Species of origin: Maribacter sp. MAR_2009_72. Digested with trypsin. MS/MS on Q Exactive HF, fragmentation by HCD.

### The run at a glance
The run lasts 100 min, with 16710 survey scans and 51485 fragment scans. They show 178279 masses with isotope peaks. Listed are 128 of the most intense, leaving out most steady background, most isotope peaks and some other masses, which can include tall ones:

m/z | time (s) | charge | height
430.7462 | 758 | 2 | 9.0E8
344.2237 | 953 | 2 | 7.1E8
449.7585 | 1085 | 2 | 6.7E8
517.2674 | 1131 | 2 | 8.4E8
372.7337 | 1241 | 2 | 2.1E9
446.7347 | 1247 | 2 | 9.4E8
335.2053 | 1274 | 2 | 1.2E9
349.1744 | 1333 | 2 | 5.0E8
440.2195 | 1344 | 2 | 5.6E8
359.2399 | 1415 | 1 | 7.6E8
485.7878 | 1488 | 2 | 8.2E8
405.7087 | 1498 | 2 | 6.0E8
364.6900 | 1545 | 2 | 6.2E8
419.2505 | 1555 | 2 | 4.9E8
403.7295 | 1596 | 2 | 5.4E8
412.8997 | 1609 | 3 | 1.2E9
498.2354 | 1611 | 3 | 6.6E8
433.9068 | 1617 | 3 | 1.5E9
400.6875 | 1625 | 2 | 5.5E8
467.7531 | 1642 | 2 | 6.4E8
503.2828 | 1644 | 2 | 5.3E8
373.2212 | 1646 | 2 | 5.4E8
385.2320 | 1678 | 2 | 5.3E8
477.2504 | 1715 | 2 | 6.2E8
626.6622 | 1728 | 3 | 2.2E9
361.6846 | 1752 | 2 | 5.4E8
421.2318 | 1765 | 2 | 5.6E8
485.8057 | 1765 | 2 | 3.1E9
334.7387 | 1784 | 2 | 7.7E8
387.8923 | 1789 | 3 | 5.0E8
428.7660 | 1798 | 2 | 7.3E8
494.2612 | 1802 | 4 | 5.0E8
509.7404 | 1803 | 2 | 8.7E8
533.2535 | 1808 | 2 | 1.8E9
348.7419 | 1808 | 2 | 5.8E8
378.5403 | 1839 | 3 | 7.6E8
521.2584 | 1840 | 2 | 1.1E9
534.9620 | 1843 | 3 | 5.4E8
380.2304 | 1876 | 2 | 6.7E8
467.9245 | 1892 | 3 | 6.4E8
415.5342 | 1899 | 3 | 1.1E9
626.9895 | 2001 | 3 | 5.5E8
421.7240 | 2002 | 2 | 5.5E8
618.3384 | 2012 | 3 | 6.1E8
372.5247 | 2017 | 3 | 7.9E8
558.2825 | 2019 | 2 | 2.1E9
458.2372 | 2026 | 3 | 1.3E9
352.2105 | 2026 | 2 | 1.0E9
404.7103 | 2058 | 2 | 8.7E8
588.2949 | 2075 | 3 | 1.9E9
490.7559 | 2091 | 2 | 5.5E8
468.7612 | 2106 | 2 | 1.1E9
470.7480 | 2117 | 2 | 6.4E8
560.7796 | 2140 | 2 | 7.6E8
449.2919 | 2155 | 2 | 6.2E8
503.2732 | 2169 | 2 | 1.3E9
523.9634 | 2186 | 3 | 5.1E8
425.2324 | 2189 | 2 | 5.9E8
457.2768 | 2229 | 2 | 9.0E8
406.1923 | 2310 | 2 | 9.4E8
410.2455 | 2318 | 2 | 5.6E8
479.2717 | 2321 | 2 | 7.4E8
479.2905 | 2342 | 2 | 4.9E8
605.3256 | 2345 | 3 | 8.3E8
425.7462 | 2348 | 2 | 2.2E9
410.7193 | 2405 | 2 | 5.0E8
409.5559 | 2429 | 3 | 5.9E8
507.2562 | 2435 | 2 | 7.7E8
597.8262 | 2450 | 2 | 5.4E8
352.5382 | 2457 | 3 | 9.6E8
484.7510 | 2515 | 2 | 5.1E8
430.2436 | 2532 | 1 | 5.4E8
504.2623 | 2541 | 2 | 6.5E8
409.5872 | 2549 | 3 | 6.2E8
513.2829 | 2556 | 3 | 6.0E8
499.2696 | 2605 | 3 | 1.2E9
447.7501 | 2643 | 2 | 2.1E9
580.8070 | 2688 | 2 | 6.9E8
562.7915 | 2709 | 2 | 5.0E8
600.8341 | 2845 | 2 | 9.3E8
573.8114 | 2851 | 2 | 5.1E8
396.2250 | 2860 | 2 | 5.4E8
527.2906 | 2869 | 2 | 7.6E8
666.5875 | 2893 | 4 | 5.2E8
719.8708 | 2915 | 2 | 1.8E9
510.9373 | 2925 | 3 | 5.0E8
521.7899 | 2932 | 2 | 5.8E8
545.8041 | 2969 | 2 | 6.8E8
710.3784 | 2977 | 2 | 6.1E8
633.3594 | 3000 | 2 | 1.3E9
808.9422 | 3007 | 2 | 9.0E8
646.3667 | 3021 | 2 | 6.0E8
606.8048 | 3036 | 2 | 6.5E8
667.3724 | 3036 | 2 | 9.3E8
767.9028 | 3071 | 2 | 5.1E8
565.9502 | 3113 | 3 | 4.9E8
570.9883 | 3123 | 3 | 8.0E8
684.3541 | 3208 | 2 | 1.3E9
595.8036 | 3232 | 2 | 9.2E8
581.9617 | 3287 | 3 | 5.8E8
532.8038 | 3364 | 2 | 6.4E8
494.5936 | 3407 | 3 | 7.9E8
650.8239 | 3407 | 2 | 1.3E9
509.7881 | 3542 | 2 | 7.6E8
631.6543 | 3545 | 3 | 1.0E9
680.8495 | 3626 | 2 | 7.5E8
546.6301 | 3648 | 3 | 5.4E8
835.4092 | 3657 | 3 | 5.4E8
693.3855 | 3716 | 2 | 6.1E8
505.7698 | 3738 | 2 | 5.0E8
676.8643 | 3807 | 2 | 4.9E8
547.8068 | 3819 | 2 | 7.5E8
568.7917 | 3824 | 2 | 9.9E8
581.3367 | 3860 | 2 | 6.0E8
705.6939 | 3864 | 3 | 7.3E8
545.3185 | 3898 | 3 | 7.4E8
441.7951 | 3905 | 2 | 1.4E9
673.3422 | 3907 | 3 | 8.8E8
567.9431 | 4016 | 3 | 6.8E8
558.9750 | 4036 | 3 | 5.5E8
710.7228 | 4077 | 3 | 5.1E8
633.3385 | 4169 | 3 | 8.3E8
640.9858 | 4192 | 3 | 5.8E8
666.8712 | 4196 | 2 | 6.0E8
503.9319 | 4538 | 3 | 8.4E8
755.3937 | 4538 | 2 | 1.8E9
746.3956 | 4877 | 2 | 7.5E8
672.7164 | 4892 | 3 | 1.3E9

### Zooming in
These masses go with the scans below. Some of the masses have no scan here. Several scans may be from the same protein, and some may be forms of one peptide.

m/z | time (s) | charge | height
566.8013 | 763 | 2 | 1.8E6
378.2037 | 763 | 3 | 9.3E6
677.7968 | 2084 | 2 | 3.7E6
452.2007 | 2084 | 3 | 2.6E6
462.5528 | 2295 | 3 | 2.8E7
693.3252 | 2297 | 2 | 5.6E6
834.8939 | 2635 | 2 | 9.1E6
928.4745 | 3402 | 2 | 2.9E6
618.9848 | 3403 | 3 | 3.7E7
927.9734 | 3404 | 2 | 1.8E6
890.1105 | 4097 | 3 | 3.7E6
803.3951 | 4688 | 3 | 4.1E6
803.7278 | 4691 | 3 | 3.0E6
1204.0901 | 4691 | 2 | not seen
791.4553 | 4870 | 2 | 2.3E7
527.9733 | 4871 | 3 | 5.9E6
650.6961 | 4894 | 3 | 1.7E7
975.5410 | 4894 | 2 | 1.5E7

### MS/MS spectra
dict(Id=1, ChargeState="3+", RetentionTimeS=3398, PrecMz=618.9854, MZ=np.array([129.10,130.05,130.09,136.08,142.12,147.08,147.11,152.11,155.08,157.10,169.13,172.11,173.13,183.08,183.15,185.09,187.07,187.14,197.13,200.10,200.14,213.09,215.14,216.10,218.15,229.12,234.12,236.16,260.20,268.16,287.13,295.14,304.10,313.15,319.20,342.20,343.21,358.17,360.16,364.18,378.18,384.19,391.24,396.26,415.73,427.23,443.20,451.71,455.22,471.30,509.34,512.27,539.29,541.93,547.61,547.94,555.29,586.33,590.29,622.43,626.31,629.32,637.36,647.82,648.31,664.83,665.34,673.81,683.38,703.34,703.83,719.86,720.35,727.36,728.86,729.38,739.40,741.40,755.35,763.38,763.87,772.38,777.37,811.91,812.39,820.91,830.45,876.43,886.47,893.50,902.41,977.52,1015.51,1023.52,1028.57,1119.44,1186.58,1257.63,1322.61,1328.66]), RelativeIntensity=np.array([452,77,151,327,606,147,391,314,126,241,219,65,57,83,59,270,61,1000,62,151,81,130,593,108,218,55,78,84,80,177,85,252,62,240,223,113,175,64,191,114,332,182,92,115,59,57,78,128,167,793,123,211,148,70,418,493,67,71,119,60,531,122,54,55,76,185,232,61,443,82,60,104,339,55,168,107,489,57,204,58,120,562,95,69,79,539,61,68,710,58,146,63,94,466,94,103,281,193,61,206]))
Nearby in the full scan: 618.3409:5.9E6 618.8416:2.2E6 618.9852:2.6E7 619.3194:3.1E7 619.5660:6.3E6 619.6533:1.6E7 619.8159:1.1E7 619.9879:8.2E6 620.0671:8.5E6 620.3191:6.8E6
Fragment matches:
- y1+, 147.11
- y2+, 218.15
- y3+, 319.20
- y5+, 539.29
- y6+, 626.31
- y7+, 739.40
- y8+, 886.47
- y9+, 1023.52
- y9++, 512.27
- y10+, 1186.58
- y11+, 1257.63
- y11++, 629.32
- y12+, 1328.66
- y12++, 664.83
- y13++, 728.86
- y14++, 772.38
- y15++, 820.91
- y15+++, 547.61
- b2+, 215.14
- y1-H2O+, 129.10
- y1-NH3+, 130.09
- y2-H2O+, 200.14
- y13-H2O++, 719.86
- y13-NH3++, 720.35
- y14-H2O++, 763.38
- y14-NH3++, 763.87
- y15-H2O++, 811.91
- y15-NH3++, 812.39
- b2-H2O+, 197.13
- a2+, 187.14
- internal-PS-CO, 157.10
- internal-QA-CO, 172.11
- internal-PS, 185.09
- internal-QA, 200.10
- internal-SQ, 216.10
- internal-SQA, 287.13
- internal-PSQ-H2O, 295.14
- internal-PSQ, 313.15
- internal-SQAA, 358.17
- internal-PSQA, 384.19
- internal-AAYH, 443.20
- internal-PSQAA, 455.22
- imm. Y, 136.08
- y15+++ M+1, 547.94
- y12++ M+1, 665.34
Sequence: LTPSQAAYHFISGYTAK
Chance of being right: 99%
Source protein: Phosphoenolpyruvate carboxykinase (ATP) (pckA, A0ABY0UZJ8, Maribacter dokdonensis)

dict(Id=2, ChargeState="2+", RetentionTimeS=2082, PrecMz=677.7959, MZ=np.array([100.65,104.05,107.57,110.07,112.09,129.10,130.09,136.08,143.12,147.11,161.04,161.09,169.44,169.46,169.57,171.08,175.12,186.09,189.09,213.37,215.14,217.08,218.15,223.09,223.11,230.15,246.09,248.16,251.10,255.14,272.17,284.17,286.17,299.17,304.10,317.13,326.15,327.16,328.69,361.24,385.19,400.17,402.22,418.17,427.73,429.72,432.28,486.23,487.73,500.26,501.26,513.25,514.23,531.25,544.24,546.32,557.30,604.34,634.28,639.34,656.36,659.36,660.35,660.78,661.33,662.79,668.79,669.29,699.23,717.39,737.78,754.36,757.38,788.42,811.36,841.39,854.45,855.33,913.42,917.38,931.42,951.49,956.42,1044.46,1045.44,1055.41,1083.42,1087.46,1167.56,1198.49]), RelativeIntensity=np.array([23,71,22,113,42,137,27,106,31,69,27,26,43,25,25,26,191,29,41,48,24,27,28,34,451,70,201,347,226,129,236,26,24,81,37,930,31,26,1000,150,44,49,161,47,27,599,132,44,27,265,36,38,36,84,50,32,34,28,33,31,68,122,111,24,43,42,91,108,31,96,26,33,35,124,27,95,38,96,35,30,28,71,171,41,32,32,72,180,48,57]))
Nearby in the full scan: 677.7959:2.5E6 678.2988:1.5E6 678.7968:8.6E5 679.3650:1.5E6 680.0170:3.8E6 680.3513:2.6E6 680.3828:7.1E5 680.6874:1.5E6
Fragment matches:
- y1+, 175.12
- y2+, 272.17
- y4+, 500.26
- y5+, 656.36
- y5++, 328.69
- y7++, 429.72
- y10++, 634.28
- b2+, 251.10
- b6+, 699.23
- b7+, 855.33
- b9+, 1083.42
- y2-NH3+, 255.14
- y5-NH3+, 639.34
- y6-NH3+, 754.36
- y7-NH3+, 841.39
- y8-NH3+, 956.42
- y9-NH3+, 1087.46
- y9-NH3++, 544.24
- a2+, 223.11
- parent-H2O++, 668.79
- parent-NH3++, 669.29
- imm. M, 104.05
- imm. R-NH3, 112.09
- imm. Y, 136.08
Sequence: SYMDSDRPMPR
Chance of being right: 99%

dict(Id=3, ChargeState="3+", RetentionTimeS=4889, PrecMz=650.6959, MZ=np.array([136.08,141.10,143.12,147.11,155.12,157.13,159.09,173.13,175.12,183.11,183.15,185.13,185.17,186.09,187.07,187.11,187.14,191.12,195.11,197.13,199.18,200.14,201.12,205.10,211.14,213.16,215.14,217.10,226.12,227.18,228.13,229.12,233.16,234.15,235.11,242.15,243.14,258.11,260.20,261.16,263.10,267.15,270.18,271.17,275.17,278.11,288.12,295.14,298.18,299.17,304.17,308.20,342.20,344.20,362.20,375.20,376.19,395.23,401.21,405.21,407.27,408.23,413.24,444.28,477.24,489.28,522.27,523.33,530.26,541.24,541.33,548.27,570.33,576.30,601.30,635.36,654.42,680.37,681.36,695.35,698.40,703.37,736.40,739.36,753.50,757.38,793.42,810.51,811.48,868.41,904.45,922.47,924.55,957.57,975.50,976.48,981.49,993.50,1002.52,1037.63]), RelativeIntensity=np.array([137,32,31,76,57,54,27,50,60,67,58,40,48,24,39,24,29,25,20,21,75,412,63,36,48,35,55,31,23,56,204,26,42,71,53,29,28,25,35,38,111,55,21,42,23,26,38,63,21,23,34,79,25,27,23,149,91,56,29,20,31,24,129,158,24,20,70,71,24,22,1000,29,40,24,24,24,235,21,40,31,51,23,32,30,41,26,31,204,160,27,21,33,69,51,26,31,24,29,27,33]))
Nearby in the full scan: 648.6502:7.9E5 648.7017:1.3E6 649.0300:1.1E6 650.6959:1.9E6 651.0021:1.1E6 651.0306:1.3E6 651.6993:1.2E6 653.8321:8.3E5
Fragment matches:
- y1+, 147.11
- y2+, 234.15
- y4+, 444.28
- y5+, 541.33
- y5++, 271.17
- y6+, 654.42
- y8+, 810.51
- y9+, 957.57
- b2+, 228.13
- b3+, 375.20
- b4+, 522.27
- b5+, 635.36
- b6+, 736.40
- b8+, 922.47
- b9+, 993.50
- b8-H2O+, 904.45
- b9-H2O+, 975.50
- b9-NH3+, 976.48
- a2+, 200.14
- internal-IS-CO, 173.13
- internal-IS-H2O, 183.11
- internal-LP-CO, 183.15
- internal-VL-CO, 185.17
- internal-AD, 187.07
- internal-LT-CO, 187.14
- internal-PP, 195.11
- internal-LT-H2O, 197.13
- internal-IS, 201.12
- internal-FG, 205.10
- internal-LP, 211.14
- internal-VL, 213.16
- internal-LT, 215.14
- internal-IF-CO, 233.16
- internal-ADA, 258.11
- internal-IF, 261.16
- internal-FF-CO, 267.15
- internal-GVL, 270.18
- internal-TAD, 288.12
- internal-FF, 295.14
- internal-PIS, 298.18
- internal-FGV, 304.17
- internal-LPP, 308.20
- internal-FLT-H2O, 344.20
- internal-FLT, 362.20
- internal-PPIS, 395.23
- internal-LTAD, 401.21
- internal-IFF, 408.23
Sequence: NIFFLTADAFGVLPPISK
Chance of being right: 99%
Source protein: Phosphoenolpyruvate carboxykinase (ATP) (pckA, A0ABY0UZJ8, Maribacter dokdonensis)
Probable second peptide in the scan: FDLLIQYFLK [z=2] - y2+ 260.20, b2+ 263.10, b3+ 376.19, y3+ 407.27, y4+ 570.33, y7+ 924.55, y8+ 1037.63

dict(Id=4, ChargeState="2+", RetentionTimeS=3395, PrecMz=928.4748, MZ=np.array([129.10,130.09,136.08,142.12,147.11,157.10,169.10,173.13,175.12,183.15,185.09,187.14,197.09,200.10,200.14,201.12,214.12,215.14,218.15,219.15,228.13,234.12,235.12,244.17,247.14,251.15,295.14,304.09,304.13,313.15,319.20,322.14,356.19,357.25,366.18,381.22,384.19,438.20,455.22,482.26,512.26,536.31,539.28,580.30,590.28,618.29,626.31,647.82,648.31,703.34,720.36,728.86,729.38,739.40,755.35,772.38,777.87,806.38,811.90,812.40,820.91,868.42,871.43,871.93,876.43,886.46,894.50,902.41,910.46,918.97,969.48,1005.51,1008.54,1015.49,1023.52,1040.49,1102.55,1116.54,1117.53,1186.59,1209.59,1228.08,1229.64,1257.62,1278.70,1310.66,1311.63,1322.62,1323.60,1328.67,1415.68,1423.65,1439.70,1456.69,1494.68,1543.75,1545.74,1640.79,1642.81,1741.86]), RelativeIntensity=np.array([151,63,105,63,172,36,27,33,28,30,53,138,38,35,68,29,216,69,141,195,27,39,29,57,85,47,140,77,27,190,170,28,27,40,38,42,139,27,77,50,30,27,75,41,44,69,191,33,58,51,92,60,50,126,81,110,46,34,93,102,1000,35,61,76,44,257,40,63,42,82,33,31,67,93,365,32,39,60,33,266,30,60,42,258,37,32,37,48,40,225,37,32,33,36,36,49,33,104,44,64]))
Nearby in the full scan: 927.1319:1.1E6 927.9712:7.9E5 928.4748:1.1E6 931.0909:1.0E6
Fragment matches:
- y1+, 147.11
- y2+, 218.15
- y3+, 319.20
- y4+, 482.26
- y5+, 539.28
- y6+, 626.31
- y7+, 739.40
- y8+, 886.46
- y9+, 1023.52
- y10+, 1186.59
- y11+, 1257.62
- y12+, 1328.67
- y13++, 728.86
- y14+, 1543.75
- y14++, 772.38
- y15+, 1640.79
- y15++, 820.91
- y16+, 1741.86
- y16++, 871.43
- b2+, 215.14
- b9+, 969.48
- b10+, 1116.54
- b11+, 1229.64
- y1-H2O+, 129.10
- y1-NH3+, 130.09
- y2-H2O+, 200.14
- y2-NH3+, 201.12
- y9-H2O+, 1005.51
- y12-H2O+, 1310.66
- y12-NH3+, 1311.63
- y13-NH3+, 1439.70
- y13-NH3++, 720.36
- y15-H2O++, 811.90
- y15-NH3++, 812.40
- b6-H2O+, 580.30
- a2+, 187.14
- parent-H2O++, 918.97
- internal-PS-CO, 157.10
- internal-PS, 185.09
- internal-QA, 200.10
- internal-PSQ-H2O, 295.14
- internal-GYT-H2O, 304.13
- internal-PSQ, 313.15
- internal-GYT, 322.14
- internal-PSQA, 384.19
- internal-PSQAA, 455.22
- internal-PSQAAY, 618.29
- imm. Y, 136.08
- y16++ M+1, 871.93
Sequence: LTPSQAAYHFISGYTAK picked at isotope +1
Chance of being right: 99%
Source protein: Phosphoenolpyruvate carboxykinase (ATP) (pckA, A0ABY0UZJ8, Maribacter dokdonensis)

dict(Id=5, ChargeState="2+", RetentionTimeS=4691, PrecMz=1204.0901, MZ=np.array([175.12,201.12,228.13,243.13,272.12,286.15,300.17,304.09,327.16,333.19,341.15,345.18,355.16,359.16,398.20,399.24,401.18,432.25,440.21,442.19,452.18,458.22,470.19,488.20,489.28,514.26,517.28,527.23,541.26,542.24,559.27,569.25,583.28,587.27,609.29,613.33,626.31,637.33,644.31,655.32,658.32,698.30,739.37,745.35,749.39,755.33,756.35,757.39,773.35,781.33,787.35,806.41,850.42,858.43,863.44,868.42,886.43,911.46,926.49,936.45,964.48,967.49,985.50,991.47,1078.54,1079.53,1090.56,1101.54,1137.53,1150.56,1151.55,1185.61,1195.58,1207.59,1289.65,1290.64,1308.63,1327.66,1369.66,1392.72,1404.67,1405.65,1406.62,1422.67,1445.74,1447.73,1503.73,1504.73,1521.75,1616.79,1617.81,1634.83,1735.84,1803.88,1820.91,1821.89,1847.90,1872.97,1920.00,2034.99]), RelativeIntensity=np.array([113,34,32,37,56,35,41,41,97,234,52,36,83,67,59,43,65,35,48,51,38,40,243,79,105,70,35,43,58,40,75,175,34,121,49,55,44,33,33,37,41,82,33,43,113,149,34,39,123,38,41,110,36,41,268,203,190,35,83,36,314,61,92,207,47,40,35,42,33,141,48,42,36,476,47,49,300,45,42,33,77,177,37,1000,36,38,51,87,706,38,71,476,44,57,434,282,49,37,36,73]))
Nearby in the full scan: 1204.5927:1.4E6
Fragment matches:
- y1+, 175.12
- y3+, 333.19
- y4+, 432.25
- y5+, 489.28
- y7+, 749.39
- y8+, 806.41
- y9+, 863.44
- y10+, 964.48
- y11+, 1150.56
- y12+, 1207.59
- y13+, 1308.63
- y14+, 1422.67
- y15+, 1521.75
- y16+, 1634.83
- y17+, 1820.91
- y19+, 2034.99
- b5+, 488.20
- b6+, 587.27
- b7+, 773.35
- b8+, 886.43
- b9+, 985.50
- y14-H2O+, 1404.67
- y14-NH3+, 1405.65
- y15-H2O+, 1503.73
- y15-NH3+, 1504.73
- y16-NH3+, 1617.81
- y17-NH3+, 1803.88
- b4-H2O+, 355.16
- b5-H2O+, 470.19
- b6-H2O+, 569.25
- b7-H2O+, 755.33
- b8-H2O+, 868.42
- b9-H2O+, 967.49
- a6+, 559.27
- a7+, 745.35
- a8+, 858.43
- parent-NH3++, 1195.58
- internal-GVD, 272.12
- internal-VW, 286.15
- internal-WL, 300.17
- internal-SGVD, 359.16
- internal-VWL, 399.24
- internal-DVW, 401.18
Sequence: ESGVDVWLVNTGWTGGPYGVGTR
Chance of being right: 99%
Source protein: Phosphoenolpyruvate carboxykinase (ATP) (pckA, A0ABY0UZJ8, Maribacter dokdonensis)

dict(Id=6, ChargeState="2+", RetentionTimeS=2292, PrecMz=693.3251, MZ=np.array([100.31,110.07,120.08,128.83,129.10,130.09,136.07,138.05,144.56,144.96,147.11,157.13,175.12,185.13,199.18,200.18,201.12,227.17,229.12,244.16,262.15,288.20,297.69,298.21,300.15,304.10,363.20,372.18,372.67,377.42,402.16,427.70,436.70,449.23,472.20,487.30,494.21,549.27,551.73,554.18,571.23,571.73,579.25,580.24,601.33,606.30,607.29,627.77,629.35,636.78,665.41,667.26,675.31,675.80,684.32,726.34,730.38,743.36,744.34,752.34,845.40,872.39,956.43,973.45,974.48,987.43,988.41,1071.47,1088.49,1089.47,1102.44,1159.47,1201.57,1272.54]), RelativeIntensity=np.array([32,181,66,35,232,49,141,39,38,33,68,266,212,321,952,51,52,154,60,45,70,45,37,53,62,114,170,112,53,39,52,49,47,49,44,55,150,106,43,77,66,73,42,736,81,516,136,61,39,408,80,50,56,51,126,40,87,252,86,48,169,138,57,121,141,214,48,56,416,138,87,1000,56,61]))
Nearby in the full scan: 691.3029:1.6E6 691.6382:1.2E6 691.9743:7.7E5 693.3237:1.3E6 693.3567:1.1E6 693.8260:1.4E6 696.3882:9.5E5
Fragment matches:
- y1+, 175.12
- y2+, 262.15
- y3+, 363.20
- y4+, 549.27
- y5+, 606.30
- y6+, 743.36
- y6++, 372.18
- y7+, 872.39
- y7++, 436.70
- y8+, 987.43
- y8++, 494.21
- y9+, 1102.44
- y9++, 551.73
- y10+, 1159.47
- y10++, 580.24
- y11+, 1272.54
- y11++, 636.78
- b2+, 227.17
- y6-NH3+, 726.34
- y7-H2O++, 427.70
- y10-H2O++, 571.23
- y10-NH3++, 571.73
- y11-H2O++, 627.77
- a2+, 199.18
- parent-H2O++, 684.32
- imm. H, 110.07
- a2+ M+1, 200.18
Sequence: LIGDDEHGWTSR
Chance of being right: 99%
Source protein: Phosphoenolpyruvate carboxykinase (ATP) (pckA, A0ABY0UZJ8, Maribacter dokdonensis)

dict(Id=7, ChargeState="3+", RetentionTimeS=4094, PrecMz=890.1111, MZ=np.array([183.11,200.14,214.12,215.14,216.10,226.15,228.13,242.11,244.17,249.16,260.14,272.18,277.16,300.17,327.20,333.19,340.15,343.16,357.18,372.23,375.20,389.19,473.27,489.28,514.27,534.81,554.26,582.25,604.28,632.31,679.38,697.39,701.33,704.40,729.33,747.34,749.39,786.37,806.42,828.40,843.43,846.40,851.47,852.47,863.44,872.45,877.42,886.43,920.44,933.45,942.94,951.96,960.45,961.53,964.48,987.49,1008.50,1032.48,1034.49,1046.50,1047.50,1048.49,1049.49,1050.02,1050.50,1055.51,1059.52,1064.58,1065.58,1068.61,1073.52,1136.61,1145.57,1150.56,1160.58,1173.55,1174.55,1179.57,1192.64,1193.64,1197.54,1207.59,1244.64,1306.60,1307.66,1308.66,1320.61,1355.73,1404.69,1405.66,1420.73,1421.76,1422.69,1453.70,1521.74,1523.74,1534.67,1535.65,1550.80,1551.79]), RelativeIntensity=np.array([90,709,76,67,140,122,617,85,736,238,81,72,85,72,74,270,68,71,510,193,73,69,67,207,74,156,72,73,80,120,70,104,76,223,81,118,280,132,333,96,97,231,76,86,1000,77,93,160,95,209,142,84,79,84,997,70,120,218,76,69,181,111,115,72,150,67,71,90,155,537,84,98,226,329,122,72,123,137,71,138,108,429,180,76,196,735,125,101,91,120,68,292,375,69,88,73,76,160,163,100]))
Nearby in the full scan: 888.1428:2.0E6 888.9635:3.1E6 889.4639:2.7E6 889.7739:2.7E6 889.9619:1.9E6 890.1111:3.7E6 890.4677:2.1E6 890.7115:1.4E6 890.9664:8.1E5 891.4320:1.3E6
Fragment matches:
- y3+, 333.19
- y5+, 489.28
- y7+, 749.39
- y7++, 375.20
- y8+, 806.42
- y9+, 863.44
- y10+, 964.48
- y11+, 1150.56
- y12+, 1207.59
- y15+, 1521.74
- b2+, 260.14
- b3+, 389.19
- b6+, 632.31
- b7+, 747.34
- b8+, 846.40
- b9+, 1032.48
- b10+, 1145.57
- b11+, 1244.64
- y14-NH3+, 1405.66
- internal-GVG, 214.12
- internal-TGG, 216.10
- internal-LVN, 327.20
- internal-DVWL, 514.27
Sequence: MKESGVDVWLVNTGWTGGPYGVGTR picked at isotope +2
Chance of being right: 99%
Source protein: Phosphoenolpyruvate carboxykinase (ATP) (pckA, A0ABY0UZJ8, Maribacter dokdonensis)

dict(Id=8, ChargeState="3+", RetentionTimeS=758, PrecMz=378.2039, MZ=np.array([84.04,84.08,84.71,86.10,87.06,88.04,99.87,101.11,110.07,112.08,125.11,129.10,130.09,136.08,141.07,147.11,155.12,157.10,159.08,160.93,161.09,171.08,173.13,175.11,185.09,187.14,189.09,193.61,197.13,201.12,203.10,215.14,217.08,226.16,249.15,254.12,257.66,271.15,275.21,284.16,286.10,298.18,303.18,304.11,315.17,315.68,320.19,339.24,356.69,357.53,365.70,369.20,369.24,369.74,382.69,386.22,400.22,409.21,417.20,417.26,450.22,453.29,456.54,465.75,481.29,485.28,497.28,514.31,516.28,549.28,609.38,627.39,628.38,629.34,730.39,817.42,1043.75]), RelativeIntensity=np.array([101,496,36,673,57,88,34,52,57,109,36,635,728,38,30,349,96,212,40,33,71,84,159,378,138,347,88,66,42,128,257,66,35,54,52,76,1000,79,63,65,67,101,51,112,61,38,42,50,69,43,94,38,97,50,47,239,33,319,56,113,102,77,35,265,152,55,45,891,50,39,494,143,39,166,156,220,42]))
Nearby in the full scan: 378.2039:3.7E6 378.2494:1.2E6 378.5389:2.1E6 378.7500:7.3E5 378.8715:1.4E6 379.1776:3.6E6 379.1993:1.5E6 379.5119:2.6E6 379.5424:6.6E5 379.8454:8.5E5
Fragment matches:
- y1+, 147.11
- y3+, 417.26
- y4+, 514.31
- y4++, 257.66
- y5+, 629.34
- y5++, 315.17
- y6+, 730.39
- y6++, 365.70
- y7+, 817.42
- y7++, 409.21
- y8++, 465.75
- y9++, 516.28
- b2+, 203.10
- y1-H2O+, 129.10
- y1-NH3+, 130.09
- y4-NH3+, 497.28
- y4-NH3++, 249.15
- y6-H2O++, 356.69
- b2-H2O+, 185.09
- b3-H2O+, 298.18
- a2+, 175.11
- internal-ST-CO, 161.09
- internal-ST-H2O, 171.08
- internal-LS-CO, 173.13
- internal-TL-CO, 187.14
- internal-ST, 189.09
- internal-TL-H2O, 197.13
- internal-LS, 201.12
- internal-TL, 215.14
- internal-TD, 217.08
- internal-NR, 271.15
- imm. K-NH3, 84.08
- imm. L/I, 86.10
- imm. N, 87.06
- imm. D, 88.04
- imm. K, 101.11
Sequence: TTLSTDPNRK
Chance of being right: 99%
Source protein: Phosphoenolpyruvate carboxykinase (ATP) (pckA, A0ABY0UZJ8, Maribacter dokdonensis)

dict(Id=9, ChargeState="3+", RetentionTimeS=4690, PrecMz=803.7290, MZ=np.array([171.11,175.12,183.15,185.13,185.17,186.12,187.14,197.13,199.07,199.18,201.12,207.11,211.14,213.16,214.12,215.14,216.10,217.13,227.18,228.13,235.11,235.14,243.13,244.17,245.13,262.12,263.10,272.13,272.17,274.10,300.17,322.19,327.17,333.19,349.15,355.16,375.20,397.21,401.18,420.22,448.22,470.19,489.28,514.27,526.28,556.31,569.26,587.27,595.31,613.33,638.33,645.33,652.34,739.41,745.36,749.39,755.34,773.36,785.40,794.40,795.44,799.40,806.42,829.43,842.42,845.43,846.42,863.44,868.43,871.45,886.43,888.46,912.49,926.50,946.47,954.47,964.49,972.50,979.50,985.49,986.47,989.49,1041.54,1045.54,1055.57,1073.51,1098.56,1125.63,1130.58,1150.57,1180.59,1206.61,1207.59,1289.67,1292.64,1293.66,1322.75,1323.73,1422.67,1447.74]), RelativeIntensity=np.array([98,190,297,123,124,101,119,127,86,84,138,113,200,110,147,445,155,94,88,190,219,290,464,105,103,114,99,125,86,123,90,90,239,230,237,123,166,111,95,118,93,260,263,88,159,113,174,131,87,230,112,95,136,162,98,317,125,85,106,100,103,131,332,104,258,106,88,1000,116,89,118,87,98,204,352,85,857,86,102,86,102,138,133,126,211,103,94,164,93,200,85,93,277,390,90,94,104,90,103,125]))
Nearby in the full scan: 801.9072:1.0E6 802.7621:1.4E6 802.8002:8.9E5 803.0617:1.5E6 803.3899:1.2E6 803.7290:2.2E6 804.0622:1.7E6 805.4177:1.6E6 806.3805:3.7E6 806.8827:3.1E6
Fragment matches:
- y1+, 175.12
- y3+, 333.19
- y5+, 489.28
- y6+, 652.34
- y7+, 749.39
- y7++, 375.20
- y8+, 806.42
- y9+, 863.44
- y10+, 964.49
- y11+, 1150.57
- y12+, 1207.59
- y14+, 1422.67
- b3+, 274.10
- b6+, 587.27
- b7+, 773.36
- b8+, 886.43
- b9+, 985.49
- y9-H2O+, 845.43
- y9-NH3+, 846.42
- y10-H2O+, 946.47
- b2-H2O+, 199.07
- b4-H2O+, 355.16
- b5-H2O+, 470.19
- b6-H2O+, 569.26
- b7-H2O+, 755.34
- b8-H2O+, 868.43
- internal-GVG, 214.12
- internal-TGG, 216.10
- internal-DVW, 401.18
- internal-DVWL, 514.27
Sequence: ESGVDVWLVNTGWTGGPYGVGTR picked at isotope +2
Chance of being right: 98%
Source protein: Phosphoenolpyruvate carboxykinase (ATP) (pckA, A0ABY0UZJ8, Maribacter dokdonensis)

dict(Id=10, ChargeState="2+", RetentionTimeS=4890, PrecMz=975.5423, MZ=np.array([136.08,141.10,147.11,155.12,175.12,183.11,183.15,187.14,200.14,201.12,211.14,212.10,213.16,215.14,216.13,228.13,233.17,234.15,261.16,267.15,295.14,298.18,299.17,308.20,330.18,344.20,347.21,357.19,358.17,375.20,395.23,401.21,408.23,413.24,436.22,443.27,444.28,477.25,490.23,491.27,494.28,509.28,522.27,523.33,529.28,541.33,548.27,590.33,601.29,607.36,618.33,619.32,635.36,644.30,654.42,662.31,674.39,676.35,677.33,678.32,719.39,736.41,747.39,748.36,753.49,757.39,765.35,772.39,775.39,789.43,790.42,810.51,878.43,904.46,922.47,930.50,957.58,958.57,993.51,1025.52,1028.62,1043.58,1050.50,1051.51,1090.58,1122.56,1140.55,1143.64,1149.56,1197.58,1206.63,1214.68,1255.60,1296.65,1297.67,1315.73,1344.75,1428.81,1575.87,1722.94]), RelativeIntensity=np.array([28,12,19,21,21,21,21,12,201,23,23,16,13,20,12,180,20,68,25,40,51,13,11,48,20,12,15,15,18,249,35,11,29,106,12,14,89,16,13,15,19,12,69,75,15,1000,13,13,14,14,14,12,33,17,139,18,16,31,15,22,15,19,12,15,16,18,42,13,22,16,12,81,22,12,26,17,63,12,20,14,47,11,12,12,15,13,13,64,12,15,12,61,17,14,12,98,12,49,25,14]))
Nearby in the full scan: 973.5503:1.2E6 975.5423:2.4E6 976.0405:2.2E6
The same neutral mass as scan 3, in a different charge state and at about the same time. Shared peaks include that scan's b9+, y1+, y2+, y4+, y5+, y6+, y8+ and y9+.
Fragment matches:
- y1+, 147.11
- y2+, 234.15
- y4+, 444.28
- y5+, 541.33
- y6+, 654.42
- y7+, 753.49
- y8+, 810.51
- y9+, 957.58
- y10+, 1028.62
- y11+, 1143.64
- y12+, 1214.68
- y13+, 1315.73
- y14+, 1428.81
- y15+, 1575.87
- y16+, 1722.94
- b2+, 228.13
- b3+, 375.20
- b4+, 522.27
- b5+, 635.36
- b6+, 736.41
- b8+, 922.47
- b9+, 993.51
- y2-H2O+, 216.13
- y5-H2O+, 523.33
- b3-H2O+, 357.19
- b3-NH3+, 358.17
- b5-NH3+, 618.33
- b7-H2O+, 789.43
- b7-NH3+, 790.42
- b8-H2O+, 904.46
- b10-H2O+, 1122.56
- a2+, 200.14
- a3+, 347.21
- a4+, 494.28
- a5+, 607.36
- internal-IS-H2O, 183.11
- internal-LP-CO, 183.15
- internal-LT-CO, 187.14
- internal-IS, 201.12
- internal-LP, 211.14
- internal-VL, 213.16
- internal-LT, 215.14
- internal-IF-CO, 233.17
- internal-IF, 261.16
- internal-FF-CO, 267.15
- internal-FF, 295.14
- internal-PIS, 298.18
- internal-LPP, 308.20
- internal-PPIS, 395.23
- internal-IFF, 408.23
- internal-FFLT, 509.28
Sequence: NIFFLTADAFGVLPPISK
Chance of being right: 99%
Source protein: Phosphoenolpyruvate carboxykinase (ATP) (pckA, A0ABY0UZJ8, Maribacter dokdonensis)

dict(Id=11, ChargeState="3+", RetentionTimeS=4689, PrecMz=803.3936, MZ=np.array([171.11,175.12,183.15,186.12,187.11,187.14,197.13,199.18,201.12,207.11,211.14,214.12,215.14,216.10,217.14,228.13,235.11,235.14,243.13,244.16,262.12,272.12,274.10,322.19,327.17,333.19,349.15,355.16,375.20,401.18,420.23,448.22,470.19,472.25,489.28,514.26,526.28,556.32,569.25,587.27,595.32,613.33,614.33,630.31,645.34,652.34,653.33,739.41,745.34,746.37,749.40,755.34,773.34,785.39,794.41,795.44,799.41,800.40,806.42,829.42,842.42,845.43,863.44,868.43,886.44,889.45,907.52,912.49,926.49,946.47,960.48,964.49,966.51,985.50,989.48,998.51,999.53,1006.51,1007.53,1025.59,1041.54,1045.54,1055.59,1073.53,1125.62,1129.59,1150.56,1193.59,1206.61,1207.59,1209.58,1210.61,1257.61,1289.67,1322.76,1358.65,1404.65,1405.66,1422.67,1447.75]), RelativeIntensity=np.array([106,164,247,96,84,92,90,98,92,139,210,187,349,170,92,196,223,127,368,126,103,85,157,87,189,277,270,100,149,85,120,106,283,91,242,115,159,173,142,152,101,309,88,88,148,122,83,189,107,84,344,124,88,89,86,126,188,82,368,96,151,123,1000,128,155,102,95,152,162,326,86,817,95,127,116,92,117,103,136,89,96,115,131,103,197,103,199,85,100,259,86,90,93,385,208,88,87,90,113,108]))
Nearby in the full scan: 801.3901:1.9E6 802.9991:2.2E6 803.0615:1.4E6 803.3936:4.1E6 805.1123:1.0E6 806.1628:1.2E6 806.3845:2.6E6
Fragment matches:
- y1+, 175.12
- y3+, 333.19
- y5+, 489.28
- y6+, 652.34
- y7+, 749.40
- y7++, 375.20
- y8+, 806.42
- y9+, 863.44
- y10+, 964.49
- y11+, 1150.56
- y12+, 1207.59
- y14+, 1422.67
- y18++, 960.48
- b3+, 274.10
- b6+, 587.27
- b7+, 773.34
- b8+, 886.44
- b9+, 985.50
- b12+, 1257.61
- y5-NH3+, 472.25
- y9-H2O+, 845.43
- y10-H2O+, 946.47
- y14-H2O+, 1404.65
- y14-NH3+, 1405.66
- b4-H2O+, 355.16
- b5-H2O+, 470.19
- b6-H2O+, 569.25
- b7-H2O+, 755.34
- b8-H2O+, 868.43
- internal-GVG, 214.12
- internal-TGG, 216.10
- internal-GVD, 272.12
- internal-DVW, 401.18
- internal-DVWL, 514.26
Sequence: ESGVDVWLVNTGWTGGPYGVGTR picked at isotope +1
Chance of being right: 99%
Source protein: Phosphoenolpyruvate carboxykinase (ATP) (pckA, A0ABY0UZJ8, Maribacter dokdonensis)

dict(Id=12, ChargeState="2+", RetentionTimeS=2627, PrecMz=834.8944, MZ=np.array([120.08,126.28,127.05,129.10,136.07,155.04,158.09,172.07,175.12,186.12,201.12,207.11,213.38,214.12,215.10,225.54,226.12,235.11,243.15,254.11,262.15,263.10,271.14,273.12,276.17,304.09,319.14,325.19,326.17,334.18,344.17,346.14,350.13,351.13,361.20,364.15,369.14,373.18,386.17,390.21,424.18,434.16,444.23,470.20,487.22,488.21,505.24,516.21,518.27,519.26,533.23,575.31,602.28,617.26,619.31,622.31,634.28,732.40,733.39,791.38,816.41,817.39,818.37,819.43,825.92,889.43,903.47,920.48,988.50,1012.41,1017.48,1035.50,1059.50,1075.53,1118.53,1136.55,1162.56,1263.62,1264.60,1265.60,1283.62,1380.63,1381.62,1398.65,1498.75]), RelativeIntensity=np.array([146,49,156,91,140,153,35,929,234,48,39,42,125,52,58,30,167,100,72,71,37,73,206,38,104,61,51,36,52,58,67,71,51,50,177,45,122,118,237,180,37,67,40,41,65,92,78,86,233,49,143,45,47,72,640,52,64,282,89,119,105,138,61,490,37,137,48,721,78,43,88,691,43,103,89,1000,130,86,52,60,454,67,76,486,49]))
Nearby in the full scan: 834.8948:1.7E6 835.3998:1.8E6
Fragment matches:
- y1+, 175.12
- y2+, 276.17
- y3+, 390.21
- y4+, 518.27
- y5+, 619.31
- y6+, 732.40
- y7+, 819.43
- y8+, 920.48
- y9+, 1035.50
- y10+, 1136.55
- y11+, 1283.62
- y12+, 1398.65
- b2+, 172.07
- b3+, 271.14
- b4+, 386.17
- b5+, 533.23
- b6+, 634.28
- y1-NH3+, 158.09
- y3-NH3+, 373.18
- y9-H2O+, 1017.48
- y10-H2O+, 1118.53
- y11-H2O+, 1265.60
- y12-H2O+, 1380.63
- y12-NH3+, 1381.62
- b2-NH3+, 155.04
- b3-NH3+, 254.11
- b4-NH3+, 369.14
- b5-NH3+, 516.21
- b6-NH3+, 617.26
- a3+, 243.15
- a5+, 505.24
- internal-NV-CO, 186.12
- internal-SI, 201.12
- internal-NV, 214.12
- internal-VD, 215.10
- internal-DF-CO, 235.11
- internal-DF, 263.10
- internal-DFT-H2O, 346.14
- internal-DFT, 364.15
- imm. F, 120.08
Sequence: GNVDFTDTSITQNTR
Chance of being right: 99%
Source protein: a variant or close relative of Phosphoenolpyruvate carboxykinase (ATP) (pckA, A0ABY0UZJ8, Maribacter dokdonensis)

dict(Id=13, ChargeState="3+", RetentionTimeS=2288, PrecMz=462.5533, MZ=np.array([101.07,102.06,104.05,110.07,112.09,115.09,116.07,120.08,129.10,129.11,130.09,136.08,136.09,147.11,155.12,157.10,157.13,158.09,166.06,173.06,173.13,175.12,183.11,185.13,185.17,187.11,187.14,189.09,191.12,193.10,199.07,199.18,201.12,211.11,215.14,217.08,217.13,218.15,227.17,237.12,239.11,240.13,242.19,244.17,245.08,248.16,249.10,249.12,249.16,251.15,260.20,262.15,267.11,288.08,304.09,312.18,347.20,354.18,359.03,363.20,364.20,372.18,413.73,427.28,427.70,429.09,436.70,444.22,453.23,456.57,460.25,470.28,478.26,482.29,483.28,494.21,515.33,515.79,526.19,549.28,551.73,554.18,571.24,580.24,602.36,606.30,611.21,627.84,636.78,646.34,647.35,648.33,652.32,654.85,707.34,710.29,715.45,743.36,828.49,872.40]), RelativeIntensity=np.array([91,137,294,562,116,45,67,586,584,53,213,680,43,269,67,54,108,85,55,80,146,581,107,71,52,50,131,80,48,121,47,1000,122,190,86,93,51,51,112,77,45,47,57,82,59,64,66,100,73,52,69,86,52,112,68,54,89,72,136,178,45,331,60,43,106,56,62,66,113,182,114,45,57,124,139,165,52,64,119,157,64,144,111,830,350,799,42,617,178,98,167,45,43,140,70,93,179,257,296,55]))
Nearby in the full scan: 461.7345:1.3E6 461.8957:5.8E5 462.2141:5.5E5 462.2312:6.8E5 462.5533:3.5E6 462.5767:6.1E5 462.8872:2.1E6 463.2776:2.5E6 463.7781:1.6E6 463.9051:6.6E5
The same neutral mass as scan 6, at another charge and at about the same time. Recurring here: scan 6's y6+, y6++, y7+, y7++, y8++, y9++, y10++ and y11++.
Fragment matches:
- y1+, 175.12
- y2+, 262.15
- y3+, 363.20
- y4+, 549.28
- y5+, 606.30
- y6+, 743.36
- y6++, 372.18
- y7+, 872.40
- y7++, 436.70
- y8++, 494.21
- y9++, 551.73
- y10++, 580.24
- y11++, 636.78
- b2+, 227.17
- y1-NH3+, 158.09
- y7-H2O++, 427.70
- y10-H2O++, 571.24
- a2+, 199.18
- internal-GDD, 288.08
- imm. E, 102.06
- imm. H, 110.07
- imm. R-NH3, 112.09
- imm. R, 129.11
Sequence: LIGDDEHGWTSR
Chance of being right: 99%
Source protein: Phosphoenolpyruvate carboxykinase (ATP) (pckA, A0ABY0UZJ8, Maribacter dokdonensis)

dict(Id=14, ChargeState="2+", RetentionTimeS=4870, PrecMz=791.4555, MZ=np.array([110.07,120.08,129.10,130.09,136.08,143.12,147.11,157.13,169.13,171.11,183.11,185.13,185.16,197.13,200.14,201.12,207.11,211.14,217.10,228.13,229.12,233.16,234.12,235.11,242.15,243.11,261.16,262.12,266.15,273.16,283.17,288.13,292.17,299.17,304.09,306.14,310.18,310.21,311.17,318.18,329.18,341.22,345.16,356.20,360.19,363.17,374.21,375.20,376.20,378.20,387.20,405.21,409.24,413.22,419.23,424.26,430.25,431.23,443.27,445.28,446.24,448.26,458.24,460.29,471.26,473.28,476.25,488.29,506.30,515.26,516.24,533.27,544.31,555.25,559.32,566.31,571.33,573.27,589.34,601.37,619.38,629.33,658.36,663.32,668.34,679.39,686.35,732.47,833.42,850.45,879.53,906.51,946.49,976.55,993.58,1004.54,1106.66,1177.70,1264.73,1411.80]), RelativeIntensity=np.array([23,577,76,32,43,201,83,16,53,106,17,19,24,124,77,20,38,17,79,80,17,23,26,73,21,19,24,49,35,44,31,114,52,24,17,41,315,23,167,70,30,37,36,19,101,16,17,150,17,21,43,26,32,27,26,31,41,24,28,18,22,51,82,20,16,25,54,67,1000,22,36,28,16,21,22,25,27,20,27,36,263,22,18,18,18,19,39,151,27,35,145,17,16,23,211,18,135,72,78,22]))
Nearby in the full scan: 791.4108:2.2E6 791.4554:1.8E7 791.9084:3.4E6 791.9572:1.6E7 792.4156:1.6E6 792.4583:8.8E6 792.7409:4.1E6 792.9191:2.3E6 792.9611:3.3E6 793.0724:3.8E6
Fragment matches:
- y1+, 147.11
- y2+, 310.18
- y3+, 409.24
- y4+, 506.30
- y5+, 619.38
- y6+, 732.47
- y7+, 879.53
- y8+, 993.58
- y9+, 1106.66
- y10+, 1177.70
- y11+, 1264.73
- y12+, 1411.80
- b2+, 171.11
- b3+, 318.18
- b4+, 405.21
- b5+, 476.25
- b6+, 589.34
- b8+, 850.45
- y1-H2O+, 129.10
- y1-NH3+, 130.09
- y2-H2O+, 292.17
- y8-NH3+, 976.55
- b4-H2O+, 387.20
- b5-H2O+, 458.24
- b6-H2O+, 571.33
- b7-NH3+, 686.35
- b8-NH3+, 833.42
- a2+, 143.12
- a5+, 448.26
- internal-AL-CO, 157.13
- internal-PV-CO, 169.13
- internal-AL, 185.13
- internal-PV, 197.13
- internal-LN-CO, 200.14
- internal-FS-CO, 207.11
- internal-LP, 211.14
- internal-FS-H2O, 217.10
- internal-LN, 228.13
- internal-IF-CO, 233.16
- internal-NF-CO, 234.12
- internal-FS, 235.11
- internal-IF, 261.16
- internal-NF, 262.12
- internal-FSA-H2O, 288.13
- internal-ALN, 299.17
- internal-FSA, 306.14
- internal-LPV, 310.21
- internal-PVY, 360.19
- internal-LNF, 375.20
- internal-IFSA, 419.23
- internal-ALNF, 446.24
- internal-LPVY, 473.28
- imm. F, 120.08
- imm. Y, 136.08
Sequence: GIFSALNFILPVYK
Chance of being right: 99%
Source protein: Phosphoenolpyruvate carboxykinase (ATP) (pckA, A0ABY0UZJ8, Maribacter dokdonensis)

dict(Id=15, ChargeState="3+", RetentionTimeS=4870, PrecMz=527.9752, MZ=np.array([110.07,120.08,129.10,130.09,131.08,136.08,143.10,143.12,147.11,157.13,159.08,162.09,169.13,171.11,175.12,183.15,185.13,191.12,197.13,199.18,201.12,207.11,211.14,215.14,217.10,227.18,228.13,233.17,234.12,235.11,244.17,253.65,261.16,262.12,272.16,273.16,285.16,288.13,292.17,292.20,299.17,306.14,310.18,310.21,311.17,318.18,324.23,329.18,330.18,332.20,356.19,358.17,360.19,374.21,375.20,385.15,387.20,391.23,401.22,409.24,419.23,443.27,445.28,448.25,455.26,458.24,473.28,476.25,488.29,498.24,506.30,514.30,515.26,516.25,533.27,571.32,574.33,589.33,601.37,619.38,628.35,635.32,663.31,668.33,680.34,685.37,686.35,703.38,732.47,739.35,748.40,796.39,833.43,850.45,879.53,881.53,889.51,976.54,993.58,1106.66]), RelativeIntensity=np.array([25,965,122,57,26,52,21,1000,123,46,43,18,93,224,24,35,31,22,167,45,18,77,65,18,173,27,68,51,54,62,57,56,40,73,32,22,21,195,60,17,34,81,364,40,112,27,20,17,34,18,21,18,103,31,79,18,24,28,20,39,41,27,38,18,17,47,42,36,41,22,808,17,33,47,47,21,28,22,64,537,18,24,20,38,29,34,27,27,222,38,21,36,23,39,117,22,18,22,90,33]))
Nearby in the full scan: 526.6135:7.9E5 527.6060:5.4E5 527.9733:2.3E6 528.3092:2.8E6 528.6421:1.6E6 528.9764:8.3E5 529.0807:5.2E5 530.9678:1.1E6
Same neutral mass as scan 14, at another charge and at about the same time. Recurring here: scan 14's y2+, y3+, y4+, y5+, y6+, y7+, y8+ and y9+.
Fragment matches:
- y1+, 147.11
- y2+, 310.18
- y3+, 409.24
- y4+, 506.30
- y4++, 253.65
- y5+, 619.38
- y6+, 732.47
- y7+, 879.53
- y8+, 993.58
- y9+, 1106.66
- b2+, 171.11
- b3+, 318.18
- b5+, 476.25
- b6+, 589.33
- b7+, 703.38
- b8+, 850.45
- y1-H2O+, 129.10
- y1-NH3+, 130.09
- y2-H2O+, 292.17
- y3-H2O+, 391.23
- y4-H2O+, 488.29
- b4-H2O+, 387.20
- b5-H2O+, 458.24
- b6-H2O+, 571.32
- b7-H2O+, 685.37
- b7-NH3+, 686.35
- b8-NH3+, 833.43
- a2+, 143.12
- a5+, 448.25
- internal-SA-CO, 131.08
- internal-AL-CO, 157.13
- internal-SA, 159.08
- internal-PV-CO, 169.13
- internal-LP-CO, 183.15
- internal-AL, 185.13
- internal-PV, 197.13
- internal-IL-CO, 199.18
- internal-FS-CO, 207.11
- internal-LP, 211.14
- internal-FS-H2O, 217.10
- internal-IL, 227.18
- internal-LN, 228.13
- internal-IF-CO, 233.17
- internal-NF-CO, 234.12
- internal-FS, 235.11
- internal-IF, 261.16
- internal-NF, 262.12
- internal-SAL, 272.16
- internal-FSA-H2O, 288.13
- internal-ALN, 299.17
- internal-FSA, 306.14
- internal-LPV, 310.21
- internal-ILP, 324.23
- internal-PVY, 360.19
- internal-LNF, 375.20
- internal-IFSA, 419.23
- internal-LPVY, 473.28
- imm. F, 120.08
- imm. Y, 136.08
Sequence: GIFSALNFILPVYK
Chance of being right: 99%
Source protein: Phosphoenolpyruvate carboxykinase (ATP) (pckA, A0ABY0UZJ8, Maribacter dokdonensis)

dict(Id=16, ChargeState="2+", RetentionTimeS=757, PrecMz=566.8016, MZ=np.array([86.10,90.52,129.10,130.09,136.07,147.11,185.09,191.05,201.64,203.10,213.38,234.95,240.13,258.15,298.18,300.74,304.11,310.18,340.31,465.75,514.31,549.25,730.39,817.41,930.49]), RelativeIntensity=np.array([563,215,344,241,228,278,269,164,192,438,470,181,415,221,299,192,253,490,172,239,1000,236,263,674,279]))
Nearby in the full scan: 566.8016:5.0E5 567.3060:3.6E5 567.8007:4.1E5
The same neutral mass as scan 8, in a different charge state and at about the same time. Shared peaks include scan 8's b2+, y1+, y4+, y6+, y7+ and y8++.
Fragment matches:
- y1+, 147.11
- y4+, 514.31
- y6+, 730.39
- y7+, 817.41
- y8+, 930.49
- y8++, 465.75
- b2+, 203.10
- y1-H2O+, 129.10
- y1-NH3+, 130.09
- b2-H2O+, 185.09
- b3-H2O+, 298.18
- imm. L/I, 86.10
Sequence: TTLSTDPNRK
Chance of being right: 99%
Source protein: Phosphoenolpyruvate carboxykinase (ATP) (pckA, A0ABY0UZJ8, Maribacter dokdonensis)

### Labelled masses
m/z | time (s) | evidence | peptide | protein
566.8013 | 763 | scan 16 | TTLSTDPNRK | pckA
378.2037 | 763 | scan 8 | TTLSTDPNRK | pckA
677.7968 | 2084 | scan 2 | SYMDSDRPMPR | -
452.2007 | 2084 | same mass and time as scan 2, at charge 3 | SYMDSDRPMPR | -
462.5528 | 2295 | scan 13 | LIGDDEHGWTSR | pckA
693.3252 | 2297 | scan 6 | LIGDDEHGWTSR | pckA
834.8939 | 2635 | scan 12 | GNVDFTDTSITQNTR | a variant or close relative of pckA
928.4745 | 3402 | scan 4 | LTPSQAAYHFISGYTAK picked at isotope +1 | pckA
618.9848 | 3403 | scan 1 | LTPSQAAYHFISGYTAK | pckA
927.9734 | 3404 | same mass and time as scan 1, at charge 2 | LTPSQAAYHFISGYTAK | pckA
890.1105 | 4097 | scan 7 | MKESGVDVWLVNTGWTGGPYGVGTR picked at isotope +2 | pckA
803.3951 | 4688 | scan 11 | ESGVDVWLVNTGWTGGPYGVGTR picked at isotope +1 | pckA
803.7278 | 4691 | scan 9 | ESGVDVWLVNTGWTGGPYGVGTR picked at isotope +2 | pckA
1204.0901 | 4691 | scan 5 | ESGVDVWLVNTGWTGGPYGVGTR | pckA
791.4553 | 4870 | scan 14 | GIFSALNFILPVYK | pckA
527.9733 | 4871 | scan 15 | GIFSALNFILPVYK | pckA
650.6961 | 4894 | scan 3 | NIFFLTADAFGVLPPISK | pckA
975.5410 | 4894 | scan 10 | NIFFLTADAFGVLPPISK | pckA

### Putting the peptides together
- Scans 1, 3, 4, 5, 6, 7, 8, 9, 10, 11, 12, 13, 14, 15 and 16: 8 peptides of Phosphoenolpyruvate carboxykinase (ATP) (pckA, A0ABY0UZJ8, Maribacter dokdonensis) or of its close relatives.